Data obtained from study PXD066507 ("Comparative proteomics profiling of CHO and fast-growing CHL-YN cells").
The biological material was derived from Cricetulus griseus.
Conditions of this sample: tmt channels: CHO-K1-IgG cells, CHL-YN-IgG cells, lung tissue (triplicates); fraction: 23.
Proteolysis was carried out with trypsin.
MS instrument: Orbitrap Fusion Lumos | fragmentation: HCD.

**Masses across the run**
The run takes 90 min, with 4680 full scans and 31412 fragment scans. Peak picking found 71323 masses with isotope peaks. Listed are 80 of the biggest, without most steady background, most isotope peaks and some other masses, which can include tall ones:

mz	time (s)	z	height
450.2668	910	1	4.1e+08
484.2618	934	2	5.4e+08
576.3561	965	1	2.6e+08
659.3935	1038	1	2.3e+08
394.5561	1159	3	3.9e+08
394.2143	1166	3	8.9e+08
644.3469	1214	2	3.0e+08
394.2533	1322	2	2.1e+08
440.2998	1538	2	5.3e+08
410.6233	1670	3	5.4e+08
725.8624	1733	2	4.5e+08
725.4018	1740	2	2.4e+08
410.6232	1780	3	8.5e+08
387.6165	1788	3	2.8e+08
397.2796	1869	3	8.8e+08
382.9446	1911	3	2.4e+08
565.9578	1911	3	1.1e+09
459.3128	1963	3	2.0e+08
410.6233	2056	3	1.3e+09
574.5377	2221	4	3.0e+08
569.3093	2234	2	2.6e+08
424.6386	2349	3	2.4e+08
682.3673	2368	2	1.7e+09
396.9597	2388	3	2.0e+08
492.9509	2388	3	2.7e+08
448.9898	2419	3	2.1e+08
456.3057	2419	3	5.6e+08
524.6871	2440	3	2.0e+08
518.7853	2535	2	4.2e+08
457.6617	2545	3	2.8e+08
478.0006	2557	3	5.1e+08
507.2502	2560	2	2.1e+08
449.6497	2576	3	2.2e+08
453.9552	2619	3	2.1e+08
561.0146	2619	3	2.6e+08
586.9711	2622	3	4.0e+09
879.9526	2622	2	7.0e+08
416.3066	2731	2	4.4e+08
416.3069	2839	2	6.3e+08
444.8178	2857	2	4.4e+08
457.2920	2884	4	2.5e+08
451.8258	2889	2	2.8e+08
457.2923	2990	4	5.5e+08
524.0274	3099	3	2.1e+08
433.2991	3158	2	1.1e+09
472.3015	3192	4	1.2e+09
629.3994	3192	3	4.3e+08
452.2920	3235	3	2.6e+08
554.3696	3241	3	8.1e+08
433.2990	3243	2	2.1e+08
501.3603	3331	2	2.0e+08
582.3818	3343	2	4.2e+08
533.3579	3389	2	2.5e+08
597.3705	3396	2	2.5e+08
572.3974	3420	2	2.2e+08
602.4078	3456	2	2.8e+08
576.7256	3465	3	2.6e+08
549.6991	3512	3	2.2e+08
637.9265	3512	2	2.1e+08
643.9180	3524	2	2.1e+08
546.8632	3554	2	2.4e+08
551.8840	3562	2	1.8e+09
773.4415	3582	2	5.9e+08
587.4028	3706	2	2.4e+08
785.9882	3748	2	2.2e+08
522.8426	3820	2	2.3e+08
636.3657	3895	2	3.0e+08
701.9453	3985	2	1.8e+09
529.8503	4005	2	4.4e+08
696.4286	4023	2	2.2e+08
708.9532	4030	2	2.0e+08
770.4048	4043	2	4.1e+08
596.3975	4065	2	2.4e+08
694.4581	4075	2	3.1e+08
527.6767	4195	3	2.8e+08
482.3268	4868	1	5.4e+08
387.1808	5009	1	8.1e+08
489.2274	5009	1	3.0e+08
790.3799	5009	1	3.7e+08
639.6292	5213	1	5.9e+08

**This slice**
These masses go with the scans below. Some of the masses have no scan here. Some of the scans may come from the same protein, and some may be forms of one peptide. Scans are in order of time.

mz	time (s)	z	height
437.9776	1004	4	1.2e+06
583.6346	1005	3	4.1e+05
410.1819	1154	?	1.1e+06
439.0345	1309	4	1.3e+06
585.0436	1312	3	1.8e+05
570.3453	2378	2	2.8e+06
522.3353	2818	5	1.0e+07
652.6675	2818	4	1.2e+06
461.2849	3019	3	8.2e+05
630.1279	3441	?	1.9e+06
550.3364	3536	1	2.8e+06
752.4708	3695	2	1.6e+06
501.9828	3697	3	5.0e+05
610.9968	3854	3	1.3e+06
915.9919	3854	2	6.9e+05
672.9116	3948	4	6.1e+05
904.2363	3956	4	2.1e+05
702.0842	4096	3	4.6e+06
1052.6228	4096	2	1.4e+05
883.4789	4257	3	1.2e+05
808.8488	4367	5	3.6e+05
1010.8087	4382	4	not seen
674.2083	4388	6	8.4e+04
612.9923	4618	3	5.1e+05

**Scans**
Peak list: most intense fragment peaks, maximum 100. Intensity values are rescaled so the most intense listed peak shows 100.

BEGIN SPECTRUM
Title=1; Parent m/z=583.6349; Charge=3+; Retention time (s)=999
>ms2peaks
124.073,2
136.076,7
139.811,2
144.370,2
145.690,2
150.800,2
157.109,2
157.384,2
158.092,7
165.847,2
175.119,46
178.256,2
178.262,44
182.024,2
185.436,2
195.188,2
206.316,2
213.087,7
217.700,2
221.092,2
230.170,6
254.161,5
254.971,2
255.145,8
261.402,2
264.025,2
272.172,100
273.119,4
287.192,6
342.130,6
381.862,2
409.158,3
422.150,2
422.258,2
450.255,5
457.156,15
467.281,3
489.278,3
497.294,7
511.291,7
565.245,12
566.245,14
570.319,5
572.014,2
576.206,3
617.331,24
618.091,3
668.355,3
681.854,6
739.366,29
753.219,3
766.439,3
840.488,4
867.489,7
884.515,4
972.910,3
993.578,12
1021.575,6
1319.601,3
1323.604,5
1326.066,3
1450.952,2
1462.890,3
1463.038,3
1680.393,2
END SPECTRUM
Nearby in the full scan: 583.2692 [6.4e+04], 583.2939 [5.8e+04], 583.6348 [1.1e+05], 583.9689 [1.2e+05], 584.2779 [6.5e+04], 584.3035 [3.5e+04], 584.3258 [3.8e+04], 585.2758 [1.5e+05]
Potential peptides:
- [TMT6plex]-NSRPVTHPDEDPR [85%]
Protein: BRISC complex subunit Abraxas 2 (Abraxas2, A0A9J7FTA0)
Explained peaks: 157.109: y1-H2O+; 158.092: y1-NH3+; 175.119: y1+; 213.087: internal PD; 230.170: whole tag; 254.161: y2-H2O+; 255.145: y2-NH3+; 272.172: y2+; 342.130: internal PDE; 457.156: internal PDED; 511.291: b7++; 570.319: b3-NH3+; 617.331: b9++; 681.854: b10++; 739.366: b11++; 766.439: b5-NH3+; 867.489: b6-NH3+; 884.515: b6+; 993.578: a7+; 1021.575: b7+

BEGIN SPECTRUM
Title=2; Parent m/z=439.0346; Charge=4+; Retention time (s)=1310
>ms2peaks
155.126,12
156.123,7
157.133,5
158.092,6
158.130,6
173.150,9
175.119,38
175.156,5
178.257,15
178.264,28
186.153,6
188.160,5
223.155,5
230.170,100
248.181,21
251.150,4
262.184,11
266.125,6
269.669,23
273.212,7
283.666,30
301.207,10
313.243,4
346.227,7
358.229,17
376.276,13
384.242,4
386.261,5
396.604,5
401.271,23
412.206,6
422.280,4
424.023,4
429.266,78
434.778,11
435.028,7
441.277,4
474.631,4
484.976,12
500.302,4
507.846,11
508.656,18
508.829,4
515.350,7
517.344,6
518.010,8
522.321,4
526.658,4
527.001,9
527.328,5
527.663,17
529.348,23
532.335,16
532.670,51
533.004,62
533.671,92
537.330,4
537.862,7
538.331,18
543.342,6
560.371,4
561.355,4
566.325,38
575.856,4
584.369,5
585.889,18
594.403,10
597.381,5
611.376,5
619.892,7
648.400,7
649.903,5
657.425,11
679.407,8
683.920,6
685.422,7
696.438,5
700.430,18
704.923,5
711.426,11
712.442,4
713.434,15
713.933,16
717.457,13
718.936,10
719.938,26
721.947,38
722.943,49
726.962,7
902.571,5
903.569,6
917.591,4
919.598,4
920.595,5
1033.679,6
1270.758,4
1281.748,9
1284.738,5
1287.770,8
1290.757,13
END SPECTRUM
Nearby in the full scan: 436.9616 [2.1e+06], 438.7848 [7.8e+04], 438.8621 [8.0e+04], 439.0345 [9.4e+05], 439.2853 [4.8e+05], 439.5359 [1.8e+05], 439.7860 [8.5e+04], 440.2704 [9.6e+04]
Potential peptides:
- [TMT6plex]-AGAHLK[TMT6plex]GGAK[TMT6plex]R [99%]
Protein: Glyceraldehyde-3-phosphate dehydrogenase (GAPDH, P17244)
Explained peaks: 158.092: y1-NH3+; 175.119: y1+; 230.170: whole tag; 266.125: internal GAH; 273.212: a1+; 283.666: b4++; 301.207: b1+; 346.227: b6+++; 358.229: b2+; 384.242: b8+++; 396.604: y7+++; 401.271: a3+; 429.266: b3+; 434.778: prec-NH3++++; 435.028: prec-NH3++++ iso1; 484.976: y10+++; 515.350: y2-NH3+; 529.348: y6-NH3++; 537.862: y6++; 538.331: a4+; 543.342: internal K[TMT6plex]GGA; 566.325: b4+; 575.856: b8++; 585.889: y7-NH3++; 594.403: y7++; 611.376: b9++; 679.407: b5+; 700.430: y5-NH3+; 717.457: y5+; 726.962: y10++

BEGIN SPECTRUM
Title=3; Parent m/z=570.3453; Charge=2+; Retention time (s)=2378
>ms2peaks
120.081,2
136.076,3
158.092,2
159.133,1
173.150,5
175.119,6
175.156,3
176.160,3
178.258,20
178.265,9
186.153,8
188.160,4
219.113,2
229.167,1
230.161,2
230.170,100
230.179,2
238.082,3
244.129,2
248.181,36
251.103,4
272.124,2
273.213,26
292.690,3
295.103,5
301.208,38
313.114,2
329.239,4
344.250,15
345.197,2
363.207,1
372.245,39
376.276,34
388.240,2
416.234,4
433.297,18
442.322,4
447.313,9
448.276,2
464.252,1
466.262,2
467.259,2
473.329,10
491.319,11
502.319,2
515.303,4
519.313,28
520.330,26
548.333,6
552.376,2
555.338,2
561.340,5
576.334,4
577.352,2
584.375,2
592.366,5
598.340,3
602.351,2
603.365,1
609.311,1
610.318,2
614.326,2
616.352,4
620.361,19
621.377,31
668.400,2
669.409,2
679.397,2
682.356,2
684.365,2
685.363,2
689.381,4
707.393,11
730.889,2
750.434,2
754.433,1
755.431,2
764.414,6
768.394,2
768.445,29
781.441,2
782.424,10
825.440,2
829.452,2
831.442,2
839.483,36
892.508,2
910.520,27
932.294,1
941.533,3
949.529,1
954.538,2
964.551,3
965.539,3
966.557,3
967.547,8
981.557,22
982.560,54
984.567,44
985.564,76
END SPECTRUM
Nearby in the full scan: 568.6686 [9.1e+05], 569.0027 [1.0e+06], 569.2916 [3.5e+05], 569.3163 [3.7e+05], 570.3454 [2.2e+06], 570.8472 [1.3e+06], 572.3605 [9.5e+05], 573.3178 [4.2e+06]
Potential peptides:
- [TMT6plex]-AAFTSGK[TMT6plex] [99%]
Protein: Glyceraldehyde-3-phosphate dehydrogenase (GAPDH, P17244)
Explained peaks: 120.081: imm F; 230.170: whole tag; 273.213: a1+; 301.208: b1+; 344.250: a2+; 372.245: b2+; 376.276: y1+; 433.297: y2+; 491.319: a3+; 502.319: y3-H2O+; 519.313: b3+; 520.330: y3+; 561.340: prec-H2O++; 592.366: a4+; 602.351: b4-H2O+; 603.365: y4-H2O+; 620.361: b4+; 621.377: y4+; 679.397: a5+; 689.381: b5-H2O+; 707.393: b5+; 750.434: y5-H2O+; 764.414: b6+; 768.445: y5+; 839.483: y6+

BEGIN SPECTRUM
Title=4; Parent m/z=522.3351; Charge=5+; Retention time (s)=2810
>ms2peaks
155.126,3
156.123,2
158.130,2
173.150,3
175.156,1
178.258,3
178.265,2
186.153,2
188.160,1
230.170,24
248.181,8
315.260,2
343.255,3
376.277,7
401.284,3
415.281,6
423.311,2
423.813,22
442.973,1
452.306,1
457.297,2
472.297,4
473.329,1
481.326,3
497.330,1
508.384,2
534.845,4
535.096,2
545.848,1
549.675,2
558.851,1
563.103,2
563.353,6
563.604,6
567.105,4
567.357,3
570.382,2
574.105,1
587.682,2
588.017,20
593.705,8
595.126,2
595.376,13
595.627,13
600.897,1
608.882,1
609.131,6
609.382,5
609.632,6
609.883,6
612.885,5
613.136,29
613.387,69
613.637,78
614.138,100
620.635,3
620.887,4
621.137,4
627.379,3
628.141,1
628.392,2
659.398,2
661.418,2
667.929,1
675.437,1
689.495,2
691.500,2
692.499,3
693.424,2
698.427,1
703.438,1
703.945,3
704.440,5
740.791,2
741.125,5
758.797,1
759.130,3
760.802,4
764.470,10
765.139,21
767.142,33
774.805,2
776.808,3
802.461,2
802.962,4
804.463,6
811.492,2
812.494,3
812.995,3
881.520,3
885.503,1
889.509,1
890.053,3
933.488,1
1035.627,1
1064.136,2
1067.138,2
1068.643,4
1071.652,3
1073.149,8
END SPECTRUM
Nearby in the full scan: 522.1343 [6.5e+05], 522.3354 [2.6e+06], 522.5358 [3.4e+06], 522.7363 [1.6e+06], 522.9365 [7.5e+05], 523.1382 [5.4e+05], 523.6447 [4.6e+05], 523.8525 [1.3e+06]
Potential peptides:
- [TMT6plex]-LEK[TMT6plex]PAK[TMT6plex]YEDIK[TMT6plex]K[TMT6plex] [90%]
Protein: Glyceraldehyde-3-phosphate dehydrogenase (GAPDH, P17244)
Explained peaks: 230.170: whole tag; 315.260: a1+; 343.255: b1+; 376.277: y1+; 415.281: b3++; 423.813: y3++; 452.306: b6+++; 472.297: b2+; 481.326: y4++; 545.848: y5++; 549.675: b8+++; 588.017: b9+++; 593.705: y9+++; 627.379: y6++; 881.520: b9++; 890.053: y9++

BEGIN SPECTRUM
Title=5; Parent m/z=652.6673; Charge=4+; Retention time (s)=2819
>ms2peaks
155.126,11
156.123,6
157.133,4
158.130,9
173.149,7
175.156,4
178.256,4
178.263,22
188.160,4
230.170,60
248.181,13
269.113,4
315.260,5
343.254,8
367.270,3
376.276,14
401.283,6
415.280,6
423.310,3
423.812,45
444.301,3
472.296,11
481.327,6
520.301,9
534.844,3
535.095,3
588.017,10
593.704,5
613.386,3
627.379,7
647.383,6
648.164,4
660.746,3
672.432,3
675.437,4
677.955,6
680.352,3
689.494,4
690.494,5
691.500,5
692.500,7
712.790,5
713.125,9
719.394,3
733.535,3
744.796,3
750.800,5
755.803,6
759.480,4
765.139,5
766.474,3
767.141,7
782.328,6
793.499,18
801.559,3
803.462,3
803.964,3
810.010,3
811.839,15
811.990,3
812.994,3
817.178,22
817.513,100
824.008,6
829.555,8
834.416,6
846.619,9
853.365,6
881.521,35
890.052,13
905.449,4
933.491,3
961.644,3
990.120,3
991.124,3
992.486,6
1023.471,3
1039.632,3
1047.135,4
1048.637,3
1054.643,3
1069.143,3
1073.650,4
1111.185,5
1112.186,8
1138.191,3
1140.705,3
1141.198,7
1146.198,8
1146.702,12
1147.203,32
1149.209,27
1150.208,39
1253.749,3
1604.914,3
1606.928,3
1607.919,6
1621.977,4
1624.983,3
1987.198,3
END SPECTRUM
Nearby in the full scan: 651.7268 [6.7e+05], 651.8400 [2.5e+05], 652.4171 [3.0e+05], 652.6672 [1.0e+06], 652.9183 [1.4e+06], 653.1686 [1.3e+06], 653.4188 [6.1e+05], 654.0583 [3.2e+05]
Same neutral mass as scan 4, in a different charge state and at about the same time. The peaks in common include scan 4's b9++, b9+++, y1+, y3++, y4++, y6++, y9++ and y9+++.
Potential peptides:
- [TMT6plex]-LEK[TMT6plex]PAK[TMT6plex]YEDIK[TMT6plex]K[TMT6plex] [99%]
Protein: Glyceraldehyde-3-phosphate dehydrogenase (GAPDH, P17244)
Explained peaks: 230.170: whole tag; 315.260: a1+; 343.254: b1+; 367.270: y2++; 376.276: y1+; 415.280: b3++; 423.812: y3++; 444.301: a2+; 472.296: b2+; 481.327: y4++; 534.844: y10++++; 535.095: y10++++ iso1; 588.017: b9+++; 593.704: y9+++; 627.379: y6++; 648.164: prec-H2O++++; 677.955: b6++; 712.790: y10+++; 713.125: y10+++ iso1; 733.535: y2+; 744.796: b11+++; 755.803: y11+++; 759.480: b7++; 801.559: a3+; 824.008: b8++; 829.555: b3+; 846.619: y3+; 881.521: b9++; 890.052: y9++; 933.491: internal PAK[TMT6plex]YED; 961.644: y4+; 1253.749: y6+

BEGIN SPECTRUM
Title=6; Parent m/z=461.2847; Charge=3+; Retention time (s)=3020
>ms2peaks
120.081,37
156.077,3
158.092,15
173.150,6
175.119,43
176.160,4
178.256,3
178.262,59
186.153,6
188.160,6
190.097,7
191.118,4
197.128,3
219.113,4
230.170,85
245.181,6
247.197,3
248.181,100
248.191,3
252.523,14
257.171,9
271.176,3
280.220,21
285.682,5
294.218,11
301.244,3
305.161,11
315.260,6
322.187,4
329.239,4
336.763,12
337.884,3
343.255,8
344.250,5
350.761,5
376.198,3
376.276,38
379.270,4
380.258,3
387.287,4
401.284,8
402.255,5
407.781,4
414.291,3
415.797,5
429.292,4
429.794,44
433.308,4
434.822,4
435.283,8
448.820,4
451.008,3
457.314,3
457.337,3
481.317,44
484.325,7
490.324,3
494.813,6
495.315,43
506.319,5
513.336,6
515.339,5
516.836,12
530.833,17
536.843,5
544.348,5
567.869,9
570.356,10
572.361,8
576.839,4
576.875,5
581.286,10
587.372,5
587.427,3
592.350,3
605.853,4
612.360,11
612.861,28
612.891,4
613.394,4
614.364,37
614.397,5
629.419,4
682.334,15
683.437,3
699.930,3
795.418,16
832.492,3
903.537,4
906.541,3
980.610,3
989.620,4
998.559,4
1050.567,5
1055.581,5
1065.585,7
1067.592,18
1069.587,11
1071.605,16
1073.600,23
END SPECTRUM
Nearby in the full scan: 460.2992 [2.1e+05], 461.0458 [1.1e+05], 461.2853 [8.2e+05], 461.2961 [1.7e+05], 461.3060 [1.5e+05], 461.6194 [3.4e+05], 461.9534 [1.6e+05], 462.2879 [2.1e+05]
Potential peptides:
- [TMT6plex]-K[TMT6plex]LTGMAFR [99%]
Protein: Glyceraldehyde-3-phosphate dehydrogenase (GAPDH, P17244)
Explained peaks: 120.081: imm F; 158.092: y1-NH3+; 175.119: y1+; 230.170: whole tag; 294.218: b1++; 305.161: y2-NH3+; 322.187: y2+; 350.761: b2++; 376.198: y3-NH3+; 401.284: b3++; 429.794: b4++; 495.315: b5++; 530.833: b6++; 581.286: y5+; 587.427: b1+; 682.334: y6+; 795.418: y7+; 989.620: b5+

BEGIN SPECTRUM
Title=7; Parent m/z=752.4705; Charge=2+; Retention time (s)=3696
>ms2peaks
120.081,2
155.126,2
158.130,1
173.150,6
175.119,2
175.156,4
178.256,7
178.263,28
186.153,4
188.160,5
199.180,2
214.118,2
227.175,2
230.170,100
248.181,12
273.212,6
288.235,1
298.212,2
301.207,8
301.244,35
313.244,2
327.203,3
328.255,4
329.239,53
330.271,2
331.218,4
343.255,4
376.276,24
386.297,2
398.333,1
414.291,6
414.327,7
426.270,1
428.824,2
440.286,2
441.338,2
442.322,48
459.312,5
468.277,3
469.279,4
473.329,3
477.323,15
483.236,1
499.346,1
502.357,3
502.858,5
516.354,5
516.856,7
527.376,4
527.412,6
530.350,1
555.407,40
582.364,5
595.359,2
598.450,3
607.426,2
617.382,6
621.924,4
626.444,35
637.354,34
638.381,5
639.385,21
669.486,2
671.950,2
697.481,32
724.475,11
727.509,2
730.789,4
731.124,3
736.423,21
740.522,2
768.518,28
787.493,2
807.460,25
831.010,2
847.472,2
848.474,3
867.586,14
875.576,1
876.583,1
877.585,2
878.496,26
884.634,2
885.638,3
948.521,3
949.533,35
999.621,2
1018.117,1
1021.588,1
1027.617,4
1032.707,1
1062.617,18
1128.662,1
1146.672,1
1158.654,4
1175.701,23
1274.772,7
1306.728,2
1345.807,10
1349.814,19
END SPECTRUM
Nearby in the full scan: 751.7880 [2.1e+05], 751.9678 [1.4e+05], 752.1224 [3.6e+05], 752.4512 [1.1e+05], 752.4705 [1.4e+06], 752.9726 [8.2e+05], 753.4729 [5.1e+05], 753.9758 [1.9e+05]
Potential peptides:
- [TMT6plex]-VLLAAAVC[Carbamidomethyl]TK[TMT6plex] [99%]
Protein: Coatomer subunit delta (Arcn1, G3I5S7)
Explained peaks: 199.180: internal LL-CO; 214.118: internal AAA; 227.175: internal LL; 230.170: whole tag; 298.212: internal LLA; 301.244: a1+; 327.203: internal LAAA; 329.239: b1+; 376.276: y1+; 414.327: a2+; 442.322: b2+; 459.312: y2-H2O+; 477.323: y2+; 527.412: a3+; 555.407: b3+; 598.450: a4+; 626.444: b4+; 637.354: y3+; 669.486: a5+; 697.481: b5+; 736.423: y4+; 740.522: a6+; 768.518: b6+; 807.460: y5+; 867.586: b7+; 878.496: y6+; 949.533: y7+; 999.621: a8+; 1027.617: b8+; 1062.617: y8+; 1128.662: b9+; 1175.701: y9+

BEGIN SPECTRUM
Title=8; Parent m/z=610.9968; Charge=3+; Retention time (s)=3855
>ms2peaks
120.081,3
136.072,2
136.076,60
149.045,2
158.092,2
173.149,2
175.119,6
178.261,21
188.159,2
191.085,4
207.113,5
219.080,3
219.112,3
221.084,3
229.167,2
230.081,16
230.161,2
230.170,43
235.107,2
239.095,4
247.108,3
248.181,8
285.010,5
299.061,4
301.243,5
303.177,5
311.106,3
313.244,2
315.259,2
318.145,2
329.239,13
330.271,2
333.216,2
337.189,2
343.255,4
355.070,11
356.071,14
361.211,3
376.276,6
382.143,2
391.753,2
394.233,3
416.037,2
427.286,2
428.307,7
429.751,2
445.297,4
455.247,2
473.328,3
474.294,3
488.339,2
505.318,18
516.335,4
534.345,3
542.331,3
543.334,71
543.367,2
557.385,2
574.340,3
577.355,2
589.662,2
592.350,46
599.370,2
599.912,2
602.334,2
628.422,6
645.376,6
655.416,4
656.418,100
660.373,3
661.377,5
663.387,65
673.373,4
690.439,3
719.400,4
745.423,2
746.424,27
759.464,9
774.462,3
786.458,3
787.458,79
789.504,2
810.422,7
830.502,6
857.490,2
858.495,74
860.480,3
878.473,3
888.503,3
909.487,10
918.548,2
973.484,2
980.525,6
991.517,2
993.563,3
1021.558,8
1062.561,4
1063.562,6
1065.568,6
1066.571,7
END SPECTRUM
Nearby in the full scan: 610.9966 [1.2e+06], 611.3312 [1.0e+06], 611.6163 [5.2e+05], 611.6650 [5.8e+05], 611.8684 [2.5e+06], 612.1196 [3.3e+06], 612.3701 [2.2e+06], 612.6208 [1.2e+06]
Potential peptides:
- [TMT6plex]-VVDLMAYM[Oxidation]ASK[TMT6plex]E [99%]
Protein: Glyceraldehyde-3-phosphate dehydrogenase (GAPDH, P17244)
Explained peaks: 136.076: imm Y; 191.085: internal M[Oxidation]A-CO; 207.113: internal AY-CO; 219.080: internal M[Oxidation]A; 230.170: whole tag; 235.107: internal AY; 301.243: a1+; 311.106: internal YM[Oxidation]; 329.239: b1+; 382.143: internal AYM[Oxidation]; 427.286: internal SK[TMT6plex]-H2O; 428.307: b2+; 445.297: internal SK[TMT6plex]; 505.318: y2+; 516.335: internal ASK[TMT6plex]; 543.334: b3+; 574.340: y3-H2O+; 589.662: prec-CH4SO+++; 592.350: y3+; 628.422: a4+; 645.376: y4-H2O+; 656.418: b4+; 663.387: y4+; 746.424: y5-CH4SO+; 759.464: a5+; 787.458: b5+; 810.422: y5+; 830.502: a6+; 858.495: b6+; 909.487: y6-CH4SO+; 973.484: y6+; 980.525: y7-CH4SO+; 993.563: a7+; 1021.558: b7+

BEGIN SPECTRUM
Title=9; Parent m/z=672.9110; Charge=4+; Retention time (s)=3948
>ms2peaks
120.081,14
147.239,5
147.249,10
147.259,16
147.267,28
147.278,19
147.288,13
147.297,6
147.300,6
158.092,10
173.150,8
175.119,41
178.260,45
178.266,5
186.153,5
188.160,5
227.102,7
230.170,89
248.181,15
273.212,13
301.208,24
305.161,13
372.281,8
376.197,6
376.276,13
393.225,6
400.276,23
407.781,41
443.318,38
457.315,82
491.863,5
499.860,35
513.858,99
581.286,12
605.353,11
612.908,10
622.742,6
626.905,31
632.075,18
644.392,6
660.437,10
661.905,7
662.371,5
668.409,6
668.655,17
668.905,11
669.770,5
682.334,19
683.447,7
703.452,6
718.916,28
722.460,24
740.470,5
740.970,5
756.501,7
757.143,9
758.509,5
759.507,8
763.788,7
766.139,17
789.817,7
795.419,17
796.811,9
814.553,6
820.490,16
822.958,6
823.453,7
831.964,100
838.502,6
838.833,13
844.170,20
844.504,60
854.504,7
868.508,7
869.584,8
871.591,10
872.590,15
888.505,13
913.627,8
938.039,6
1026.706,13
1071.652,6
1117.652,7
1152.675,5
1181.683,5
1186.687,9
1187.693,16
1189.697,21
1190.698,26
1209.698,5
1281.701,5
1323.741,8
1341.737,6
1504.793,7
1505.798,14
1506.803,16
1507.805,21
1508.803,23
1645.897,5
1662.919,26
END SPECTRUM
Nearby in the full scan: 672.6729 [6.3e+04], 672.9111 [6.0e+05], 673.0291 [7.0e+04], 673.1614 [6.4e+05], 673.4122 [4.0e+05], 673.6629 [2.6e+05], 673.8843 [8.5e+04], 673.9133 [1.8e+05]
Against scan 6, the neutral mass is about 1306.78 Da heavier. The peaks in common include scan 6's y1+, y5+, y6+ and y7+.
Potential peptides:
- [TMT6plex]-AVGK[TMT6plex]VIPELNGK[TMT6plex]LTGMAFR [99%]
Protein: Glyceraldehyde-3-phosphate dehydrogenase (GAPDH, P17244)
Explained peaks: 120.081: imm F; 158.092: y1-NH3+; 175.119: y1+; 227.102: internal PE; 230.170: whole tag; 273.212: a1+; 301.208: b1+; 305.161: y2-NH3+; 372.281: a2+; 376.197: y3-NH3+; 393.225: y3+; 400.276: b2+; 407.781: b4++; 457.315: b5++; 513.858: b6++; 581.286: y5+; 605.353: y9++; 626.905: b8++; 632.075: b12+++; 662.371: y10++; 668.409: prec-H2O++++; 668.655: prec-NH3++++; 668.905: prec-NH3++++ iso1; 669.770: b13+++; 682.334: y6+; 683.447: b9++; 703.452: b14+++; 718.916: y11++; 722.460: b15+++; 740.470: b10++; 740.970: b10++ iso1; 763.788: y17+++; 766.139: b16+++; 789.817: b17+++; 795.419: y7+; 796.811: y18+++; 814.553: b4+; 822.958: y13-H2O++; 823.453: y13-NH3++; 831.964: y13++; 838.833: b18+++; 868.508: internal PELNGK[TMT6plex]; 888.505: y14++; 913.627: b5+; 938.039: y15++; 1026.706: b6+; 1152.675: y8+; 1209.698: y9+; 1323.741: y10+; 1645.897: y13-NH3+; 1662.919: y13+

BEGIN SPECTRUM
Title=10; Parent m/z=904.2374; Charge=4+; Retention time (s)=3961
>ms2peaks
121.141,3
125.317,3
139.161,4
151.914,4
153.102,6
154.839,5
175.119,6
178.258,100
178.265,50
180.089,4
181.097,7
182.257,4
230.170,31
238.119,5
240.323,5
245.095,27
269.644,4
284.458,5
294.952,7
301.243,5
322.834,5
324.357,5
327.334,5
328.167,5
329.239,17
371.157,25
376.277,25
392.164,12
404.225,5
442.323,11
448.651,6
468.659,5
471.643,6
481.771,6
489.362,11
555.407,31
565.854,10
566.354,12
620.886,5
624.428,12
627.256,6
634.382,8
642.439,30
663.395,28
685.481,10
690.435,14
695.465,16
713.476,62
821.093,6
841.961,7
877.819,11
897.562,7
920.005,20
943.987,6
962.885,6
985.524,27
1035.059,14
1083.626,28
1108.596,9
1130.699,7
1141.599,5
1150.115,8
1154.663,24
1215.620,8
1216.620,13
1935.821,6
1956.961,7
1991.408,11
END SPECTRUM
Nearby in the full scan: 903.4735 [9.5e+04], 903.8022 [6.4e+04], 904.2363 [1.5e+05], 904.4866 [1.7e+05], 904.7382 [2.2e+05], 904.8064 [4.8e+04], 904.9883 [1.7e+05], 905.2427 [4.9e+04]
Potential peptides:
- [TMT6plex]-VIISAPSADAPM[Oxidation]FVMGVNQDK[TMT6plex]YDNSLK[TMT6plex] [99%]
Protein: Glyceraldehyde-3-phosphate dehydrogenase (GAPDH, P17244)
Explained peaks: 230.170: whole tag; 245.095: internal PM[Oxidation]; 301.243: a1+; 329.239: b1+; 371.157: internal PSAD; 376.277: y1+; 392.164: internal PM[Oxidation]F; 442.323: b2+; 489.362: y2+; 555.407: b3+; 624.428: b4-H2O+; 642.439: b4+; 663.395: y7++; 685.481: a5+; 690.435: y4+; 695.465: b5-H2O+; 713.476: b5+; 841.961: y10++; 897.562: b7+; 920.005: y12++; 985.524: y13++; 1035.059: y14++; 1083.626: b9+; 1108.596: y15++; 1154.663: b10+

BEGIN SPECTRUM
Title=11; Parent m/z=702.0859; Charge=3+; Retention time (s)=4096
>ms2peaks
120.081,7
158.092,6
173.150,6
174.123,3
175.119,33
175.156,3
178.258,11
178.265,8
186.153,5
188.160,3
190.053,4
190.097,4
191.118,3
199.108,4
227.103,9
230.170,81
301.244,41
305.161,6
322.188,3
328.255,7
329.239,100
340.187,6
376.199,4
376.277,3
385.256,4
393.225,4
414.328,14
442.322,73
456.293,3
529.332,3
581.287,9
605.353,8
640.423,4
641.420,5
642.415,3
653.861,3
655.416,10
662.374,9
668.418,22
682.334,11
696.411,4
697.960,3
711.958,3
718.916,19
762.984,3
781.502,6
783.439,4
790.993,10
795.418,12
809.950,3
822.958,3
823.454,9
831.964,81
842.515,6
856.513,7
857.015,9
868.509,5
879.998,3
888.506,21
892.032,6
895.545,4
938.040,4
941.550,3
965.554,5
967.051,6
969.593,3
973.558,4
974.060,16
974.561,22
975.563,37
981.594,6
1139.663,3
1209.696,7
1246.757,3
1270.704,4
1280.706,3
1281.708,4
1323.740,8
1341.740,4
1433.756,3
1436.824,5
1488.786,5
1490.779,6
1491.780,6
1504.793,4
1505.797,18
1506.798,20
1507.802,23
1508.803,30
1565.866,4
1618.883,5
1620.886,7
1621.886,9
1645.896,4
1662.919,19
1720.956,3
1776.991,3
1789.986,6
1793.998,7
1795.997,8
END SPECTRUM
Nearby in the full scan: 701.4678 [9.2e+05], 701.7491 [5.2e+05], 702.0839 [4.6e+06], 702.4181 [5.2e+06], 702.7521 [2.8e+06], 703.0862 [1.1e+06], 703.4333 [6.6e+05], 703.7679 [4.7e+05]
Against scan 9, the neutral mass is about 584.38 Da lighter. Recurring here: that scan's y9+, y9++, y10+, y10++, y11++, y13+, y13++ and y14++. Shifted by that mass: that scan's b5+ to 329.239 (b1+ here), b6+ to 442.322 (b2+ here).
Potential peptides:
- [TMT6plex]-VIPELNGK[TMT6plex]LTGMAFR [99%]
Protein: Glyceraldehyde-3-phosphate dehydrogenase (GAPDH, P17244)
Explained peaks: 120.081: imm F; 158.092: y1-NH3+; 175.119: y1+; 199.108: internal PE-CO; 227.103: internal PE; 230.170: whole tag; 301.244: a1+; 305.161: y2-NH3+; 322.188: y2+; 329.239: b1+; 340.187: internal IPE; 376.199: y3-NH3+; 393.225: y3+; 414.328: a2+; 442.322: b2+; 529.332: internal NGK[TMT6plex]; 581.287: y5+; 605.353: y9++; 640.423: a4+; 642.415: internal LNGK[TMT6plex]; 653.861: y10-NH3++; 655.416: b8++; 662.374: y10++; 668.418: b4+; 682.334: y6+; 696.411: prec-NH3+++; 711.958: b9++; 718.916: y11++; 781.502: b5+; 783.439: y12++; 790.993: b11++; 795.418: y7+; 822.958: y13-H2O++; 823.454: y13-NH3++; 831.964: y13++; 856.513: b12++; 857.015: b12++ iso1; 868.509: internal PELNGK[TMT6plex]; 879.998: y14-NH3++; 888.506: y14++; 892.032: b13++; 895.545: b6+; 1209.696: y9+; 1323.740: y10+; 1436.824: y11+; 1565.866: y12+; 1645.896: y13-NH3+; 1662.919: y13+

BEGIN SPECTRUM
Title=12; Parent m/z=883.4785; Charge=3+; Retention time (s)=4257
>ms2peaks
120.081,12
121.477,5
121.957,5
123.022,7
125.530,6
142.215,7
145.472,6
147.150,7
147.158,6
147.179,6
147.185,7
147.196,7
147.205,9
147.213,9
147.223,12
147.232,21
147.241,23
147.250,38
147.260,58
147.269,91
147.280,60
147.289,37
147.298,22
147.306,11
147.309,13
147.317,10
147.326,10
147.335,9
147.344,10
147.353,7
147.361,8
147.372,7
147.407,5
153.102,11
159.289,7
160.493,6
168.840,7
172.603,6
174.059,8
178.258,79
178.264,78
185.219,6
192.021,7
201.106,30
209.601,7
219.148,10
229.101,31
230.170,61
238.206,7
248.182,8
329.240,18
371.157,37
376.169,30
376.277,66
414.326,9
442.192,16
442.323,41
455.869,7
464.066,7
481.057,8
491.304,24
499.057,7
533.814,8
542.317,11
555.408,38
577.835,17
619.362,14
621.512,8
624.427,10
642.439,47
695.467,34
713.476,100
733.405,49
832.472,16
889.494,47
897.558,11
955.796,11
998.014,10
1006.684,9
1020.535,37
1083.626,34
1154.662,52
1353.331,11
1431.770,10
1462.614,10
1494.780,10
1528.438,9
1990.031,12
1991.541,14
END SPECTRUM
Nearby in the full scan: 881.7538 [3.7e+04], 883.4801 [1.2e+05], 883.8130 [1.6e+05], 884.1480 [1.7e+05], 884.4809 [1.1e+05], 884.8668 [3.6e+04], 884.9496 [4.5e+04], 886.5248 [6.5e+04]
Compared with scan 10, the neutral mass is about 965.51 Da lighter. The peaks in common include scan 10's b2+, b3+, b4+, b5+, b7+, b9+, b10+ and y1+.
Potential peptides:
- [TMT6plex]-VIISAPSADAPMFVMGVNQDK[TMT6plex] [99%]
Protein: Glyceraldehyde-3-phosphate dehydrogenase (GAPDH, P17244)
Explained peaks: 120.081: imm F; 230.170: whole tag; 329.240: b1+; 371.157: internal PSAD; 376.169: internal PMF; 376.277: y1+; 414.326: a2+; 442.192: internal PSADA; 442.323: b2+; 491.304: y2+; 555.408: b3+; 619.362: y3+; 624.427: b4-H2O+; 642.439: b4+; 695.467: b5-H2O+; 713.476: b5+; 733.405: y4+; 832.472: y5+; 889.494: y6+; 897.558: b7+; 1020.535: y7+; 1083.626: b9+; 1154.662: b10+; 1494.780: y11+

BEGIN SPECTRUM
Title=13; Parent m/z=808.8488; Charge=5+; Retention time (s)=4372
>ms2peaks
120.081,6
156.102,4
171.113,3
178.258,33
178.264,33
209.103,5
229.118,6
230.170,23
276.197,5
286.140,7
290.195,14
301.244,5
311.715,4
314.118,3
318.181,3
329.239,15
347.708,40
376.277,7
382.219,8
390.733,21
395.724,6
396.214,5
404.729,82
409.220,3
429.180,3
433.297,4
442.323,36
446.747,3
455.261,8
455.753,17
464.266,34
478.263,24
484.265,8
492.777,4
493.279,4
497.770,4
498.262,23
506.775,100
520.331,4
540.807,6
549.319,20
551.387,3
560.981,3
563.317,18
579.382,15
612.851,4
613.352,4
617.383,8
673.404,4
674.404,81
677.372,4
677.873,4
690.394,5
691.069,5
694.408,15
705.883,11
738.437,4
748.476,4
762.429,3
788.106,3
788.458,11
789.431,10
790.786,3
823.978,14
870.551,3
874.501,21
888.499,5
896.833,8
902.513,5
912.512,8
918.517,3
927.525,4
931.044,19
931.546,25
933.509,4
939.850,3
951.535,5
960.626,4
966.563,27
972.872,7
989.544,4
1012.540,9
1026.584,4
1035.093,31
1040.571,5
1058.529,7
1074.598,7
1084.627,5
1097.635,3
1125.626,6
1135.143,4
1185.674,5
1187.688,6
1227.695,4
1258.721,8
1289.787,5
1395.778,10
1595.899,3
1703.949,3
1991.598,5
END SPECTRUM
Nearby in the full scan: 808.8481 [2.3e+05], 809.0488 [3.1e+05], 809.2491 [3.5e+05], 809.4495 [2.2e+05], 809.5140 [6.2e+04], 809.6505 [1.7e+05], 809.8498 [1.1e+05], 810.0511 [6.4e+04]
Potential peptides:
- [TMT6plex]-VIHDNFGIVEGLM[Oxidation]TTVHAITATQK[TMT6plex]TVDGPSGK[TMT6plex] [99%]
Protein: Glyceraldehyde-3-phosphate dehydrogenase (GAPDH, P17244)
Explained peaks: 120.081: imm F; 171.113: internal GI; 209.103: internal HA; 229.118: internal VE; 230.170: whole tag; 286.140: internal VEG; 290.195: b3++; 301.244: a1+; 318.181: internal FGI; 329.239: b1+; 347.708: b4++; 376.277: y1+; 395.724: b5-H2O++; 396.214: b5-NH3++; 404.729: b5++; 409.220: internal TVHA; 433.297: y2+; 442.323: b2+; 478.263: b6++; 497.770: b7-H2O++; 498.262: b7-NH3++; 506.775: b7++; 520.331: y3+; 551.387: a3+; 563.317: b8++; 579.382: b3+; 612.851: b9++; 613.352: b9++ iso1; 617.383: y4+; 673.404: internal K[TMT6plex]TVD; 674.404: y5+; 677.372: b10++; 677.873: b10++ iso1; 690.394: y16+++; 694.408: b4+; 705.883: b11++; 762.429: b12++; 788.458: y11++; 789.431: y6+; 790.786: y19+++; 823.978: y12++; 874.501: y13++; 888.499: y7+; 931.044: y14++; 931.546: y14++ iso1; 966.563: y15++; 989.544: y8+; 1012.540: b7+; 1026.584: y16-NH3++; 1035.093: y16++; 1084.627: y17++; 1097.635: a8+; 1125.626: b8+; 1135.143: y18++; 1185.674: y19++

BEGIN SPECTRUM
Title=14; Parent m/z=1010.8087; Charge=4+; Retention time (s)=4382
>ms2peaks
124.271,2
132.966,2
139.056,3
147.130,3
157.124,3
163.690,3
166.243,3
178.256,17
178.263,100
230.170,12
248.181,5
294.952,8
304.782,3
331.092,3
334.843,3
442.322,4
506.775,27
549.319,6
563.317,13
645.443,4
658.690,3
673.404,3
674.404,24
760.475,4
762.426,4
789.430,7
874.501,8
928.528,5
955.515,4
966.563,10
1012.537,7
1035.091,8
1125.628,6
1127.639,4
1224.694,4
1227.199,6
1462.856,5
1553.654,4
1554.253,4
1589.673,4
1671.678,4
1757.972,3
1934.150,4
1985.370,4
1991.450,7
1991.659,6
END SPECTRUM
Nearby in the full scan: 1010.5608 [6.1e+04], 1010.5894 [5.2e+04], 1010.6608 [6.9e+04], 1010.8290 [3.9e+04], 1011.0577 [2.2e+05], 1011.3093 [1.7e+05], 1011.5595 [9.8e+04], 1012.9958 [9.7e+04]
Same neutral mass as scan 13, at another charge and at about the same time. Shared peaks include scan 13's b8+, b8++, b12++, y5+, y6+, y13++, y15++ and y16++.
Potential peptides:
- [TMT6plex]-VIHDNFGIVEGLM[Oxidation]TTVHAITATQK[TMT6plex]TVDGPSGK[TMT6plex] [90%]
Protein: Glyceraldehyde-3-phosphate dehydrogenase (GAPDH, P17244)
Explained peaks: 230.170: whole tag; 442.322: b2+; 506.775: b7++; 563.317: b8++; 673.404: internal K[TMT6plex]TVD; 674.404: y5+; 762.426: b12++; 789.430: y6+; 874.501: y13++; 955.515: b6+; 966.563: y15++; 1012.537: b7+; 1035.091: y16++; 1125.628: b8+; 1224.694: b9+

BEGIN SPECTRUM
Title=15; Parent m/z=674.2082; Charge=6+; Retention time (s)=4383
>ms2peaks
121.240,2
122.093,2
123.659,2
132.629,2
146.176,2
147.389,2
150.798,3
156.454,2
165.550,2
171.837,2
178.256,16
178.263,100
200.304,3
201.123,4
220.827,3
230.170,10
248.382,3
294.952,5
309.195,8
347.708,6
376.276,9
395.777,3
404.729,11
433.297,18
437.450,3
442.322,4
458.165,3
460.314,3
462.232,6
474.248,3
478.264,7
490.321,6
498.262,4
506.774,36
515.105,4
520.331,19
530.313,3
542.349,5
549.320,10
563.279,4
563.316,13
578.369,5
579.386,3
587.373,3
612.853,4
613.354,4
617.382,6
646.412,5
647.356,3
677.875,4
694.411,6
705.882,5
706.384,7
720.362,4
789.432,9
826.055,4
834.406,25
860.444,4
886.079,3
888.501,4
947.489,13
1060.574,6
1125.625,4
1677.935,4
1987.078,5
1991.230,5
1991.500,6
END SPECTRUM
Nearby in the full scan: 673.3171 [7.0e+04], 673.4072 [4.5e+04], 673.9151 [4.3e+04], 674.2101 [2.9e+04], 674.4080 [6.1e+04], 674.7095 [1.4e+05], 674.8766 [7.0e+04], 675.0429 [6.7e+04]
The same neutral mass as scan 14, at another charge and at about the same time. Recurring here: scan 14's b2+, b7++, b8+, b8++ and y6+.
Potential peptides:
- [TMT6plex]-VIHDNFGIVEGLM[Oxidation]TTVHAITATQK[TMT6plex]TVDGPSGK[TMT6plex] [90%]
Protein: Glyceraldehyde-3-phosphate dehydrogenase (GAPDH, P17244)
Explained peaks: 230.170: whole tag; 309.195: y4++; 347.708: b4++; 376.276: y1+; 404.729: b5++; 433.297: y2+; 442.322: b2+; 478.264: b6++; 498.262: b7-NH3++; 506.774: b7++; 520.331: y3+; 563.316: b8++; 579.386: b3+; 587.373: internal TQK[TMT6plex]; 612.853: b9++; 613.354: b9++ iso1; 617.382: y4+; 694.411: b4+; 705.882: b11++; 706.384: b11++ iso1; 789.432: y6+; 888.501: y7+; 1125.625: b8+

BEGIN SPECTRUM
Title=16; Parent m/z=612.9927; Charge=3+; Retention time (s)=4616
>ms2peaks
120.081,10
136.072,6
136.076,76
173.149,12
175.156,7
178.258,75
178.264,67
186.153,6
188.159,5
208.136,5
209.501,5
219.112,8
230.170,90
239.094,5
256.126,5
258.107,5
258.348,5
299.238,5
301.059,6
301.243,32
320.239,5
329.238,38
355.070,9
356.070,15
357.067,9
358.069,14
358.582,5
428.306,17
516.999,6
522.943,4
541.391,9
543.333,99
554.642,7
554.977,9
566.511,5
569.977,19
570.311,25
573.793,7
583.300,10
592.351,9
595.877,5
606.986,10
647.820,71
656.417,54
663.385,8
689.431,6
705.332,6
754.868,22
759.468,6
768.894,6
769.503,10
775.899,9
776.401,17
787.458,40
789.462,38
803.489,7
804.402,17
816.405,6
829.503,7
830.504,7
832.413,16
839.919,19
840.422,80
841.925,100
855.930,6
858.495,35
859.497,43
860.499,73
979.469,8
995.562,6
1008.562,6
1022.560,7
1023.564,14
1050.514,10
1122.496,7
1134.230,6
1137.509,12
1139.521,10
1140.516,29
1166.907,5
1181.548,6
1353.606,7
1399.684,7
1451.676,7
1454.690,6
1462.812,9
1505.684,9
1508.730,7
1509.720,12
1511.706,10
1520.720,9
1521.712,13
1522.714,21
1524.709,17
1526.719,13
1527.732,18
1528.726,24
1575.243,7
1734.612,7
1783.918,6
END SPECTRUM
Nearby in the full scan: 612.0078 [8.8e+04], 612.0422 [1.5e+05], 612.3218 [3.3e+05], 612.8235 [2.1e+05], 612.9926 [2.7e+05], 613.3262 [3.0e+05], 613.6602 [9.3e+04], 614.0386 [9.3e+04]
Potential peptides: unidentified

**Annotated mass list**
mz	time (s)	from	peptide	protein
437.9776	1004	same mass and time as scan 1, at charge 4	[TMT6plex]-NSRPVTHPDEDPR	Abraxas2
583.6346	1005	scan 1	[TMT6plex]-NSRPVTHPDEDPR	Abraxas2
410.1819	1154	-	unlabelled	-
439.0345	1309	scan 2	[TMT6plex]-AGAHLK[TMT6plex]GGAK[TMT6plex]R	GAPDH
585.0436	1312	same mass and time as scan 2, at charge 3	[TMT6plex]-AGAHLK[TMT6plex]GGAK[TMT6plex]R	GAPDH
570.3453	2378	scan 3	[TMT6plex]-AAFTSGK[TMT6plex]	GAPDH
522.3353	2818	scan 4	[TMT6plex]-LEK[TMT6plex]PAK[TMT6plex]YEDIK[TMT6plex]K[TMT6plex]	GAPDH
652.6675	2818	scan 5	[TMT6plex]-LEK[TMT6plex]PAK[TMT6plex]YEDIK[TMT6plex]K[TMT6plex]	GAPDH
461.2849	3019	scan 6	[TMT6plex]-K[TMT6plex]LTGMAFR	GAPDH
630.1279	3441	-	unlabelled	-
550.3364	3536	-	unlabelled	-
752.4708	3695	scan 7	[TMT6plex]-VLLAAAVC[Carbamidomethyl]TK[TMT6plex]	Arcn1
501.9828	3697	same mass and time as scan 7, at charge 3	[TMT6plex]-VLLAAAVC[Carbamidomethyl]TK[TMT6plex]	Arcn1
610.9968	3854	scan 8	[TMT6plex]-VVDLMAYM[Oxidation]ASK[TMT6plex]E	GAPDH
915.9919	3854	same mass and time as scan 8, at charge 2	[TMT6plex]-VVDLMAYM[Oxidation]ASK[TMT6plex]E	GAPDH
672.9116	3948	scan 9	[TMT6plex]-AVGK[TMT6plex]VIPELNGK[TMT6plex]LTGMAFR	GAPDH
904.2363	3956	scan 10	[TMT6plex]-VIISAPSADAPM[Oxidation]FVMGVNQDK[TMT6plex]YDNSLK[TMT6plex]	GAPDH
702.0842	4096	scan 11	[TMT6plex]-VIPELNGK[TMT6plex]LTGMAFR	GAPDH
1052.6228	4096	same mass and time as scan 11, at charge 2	[TMT6plex]-VIPELNGK[TMT6plex]LTGMAFR	GAPDH
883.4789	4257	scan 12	[TMT6plex]-VIISAPSADAPMFVMGVNQDK[TMT6plex]	GAPDH
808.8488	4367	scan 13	[TMT6plex]-VIHDNFGIVEGLM[Oxidation]TTVHAITATQK[TMT6plex]TVDGPSGK[TMT6plex]	GAPDH
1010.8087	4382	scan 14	[TMT6plex]-VIHDNFGIVEGLM[Oxidation]TTVHAITATQK[TMT6plex]TVDGPSGK[TMT6plex]	GAPDH
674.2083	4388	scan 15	[TMT6plex]-VIHDNFGIVEGLM[Oxidation]TTVHAITATQK[TMT6plex]TVDGPSGK[TMT6plex]	GAPDH
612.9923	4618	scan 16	unlabelled	-

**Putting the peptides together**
- Scans 2, 3, 4, 5, 6, 8, 9, 10, 11, 12, 13, 14 and 15: 10 peptides of Glyceraldehyde-3-phosphate dehydrogenase (GAPDH, P17244). These scans cover residues 19-25, 106-143, 161-192, 214-232, 247-258 and 322-333 of its 333 residues.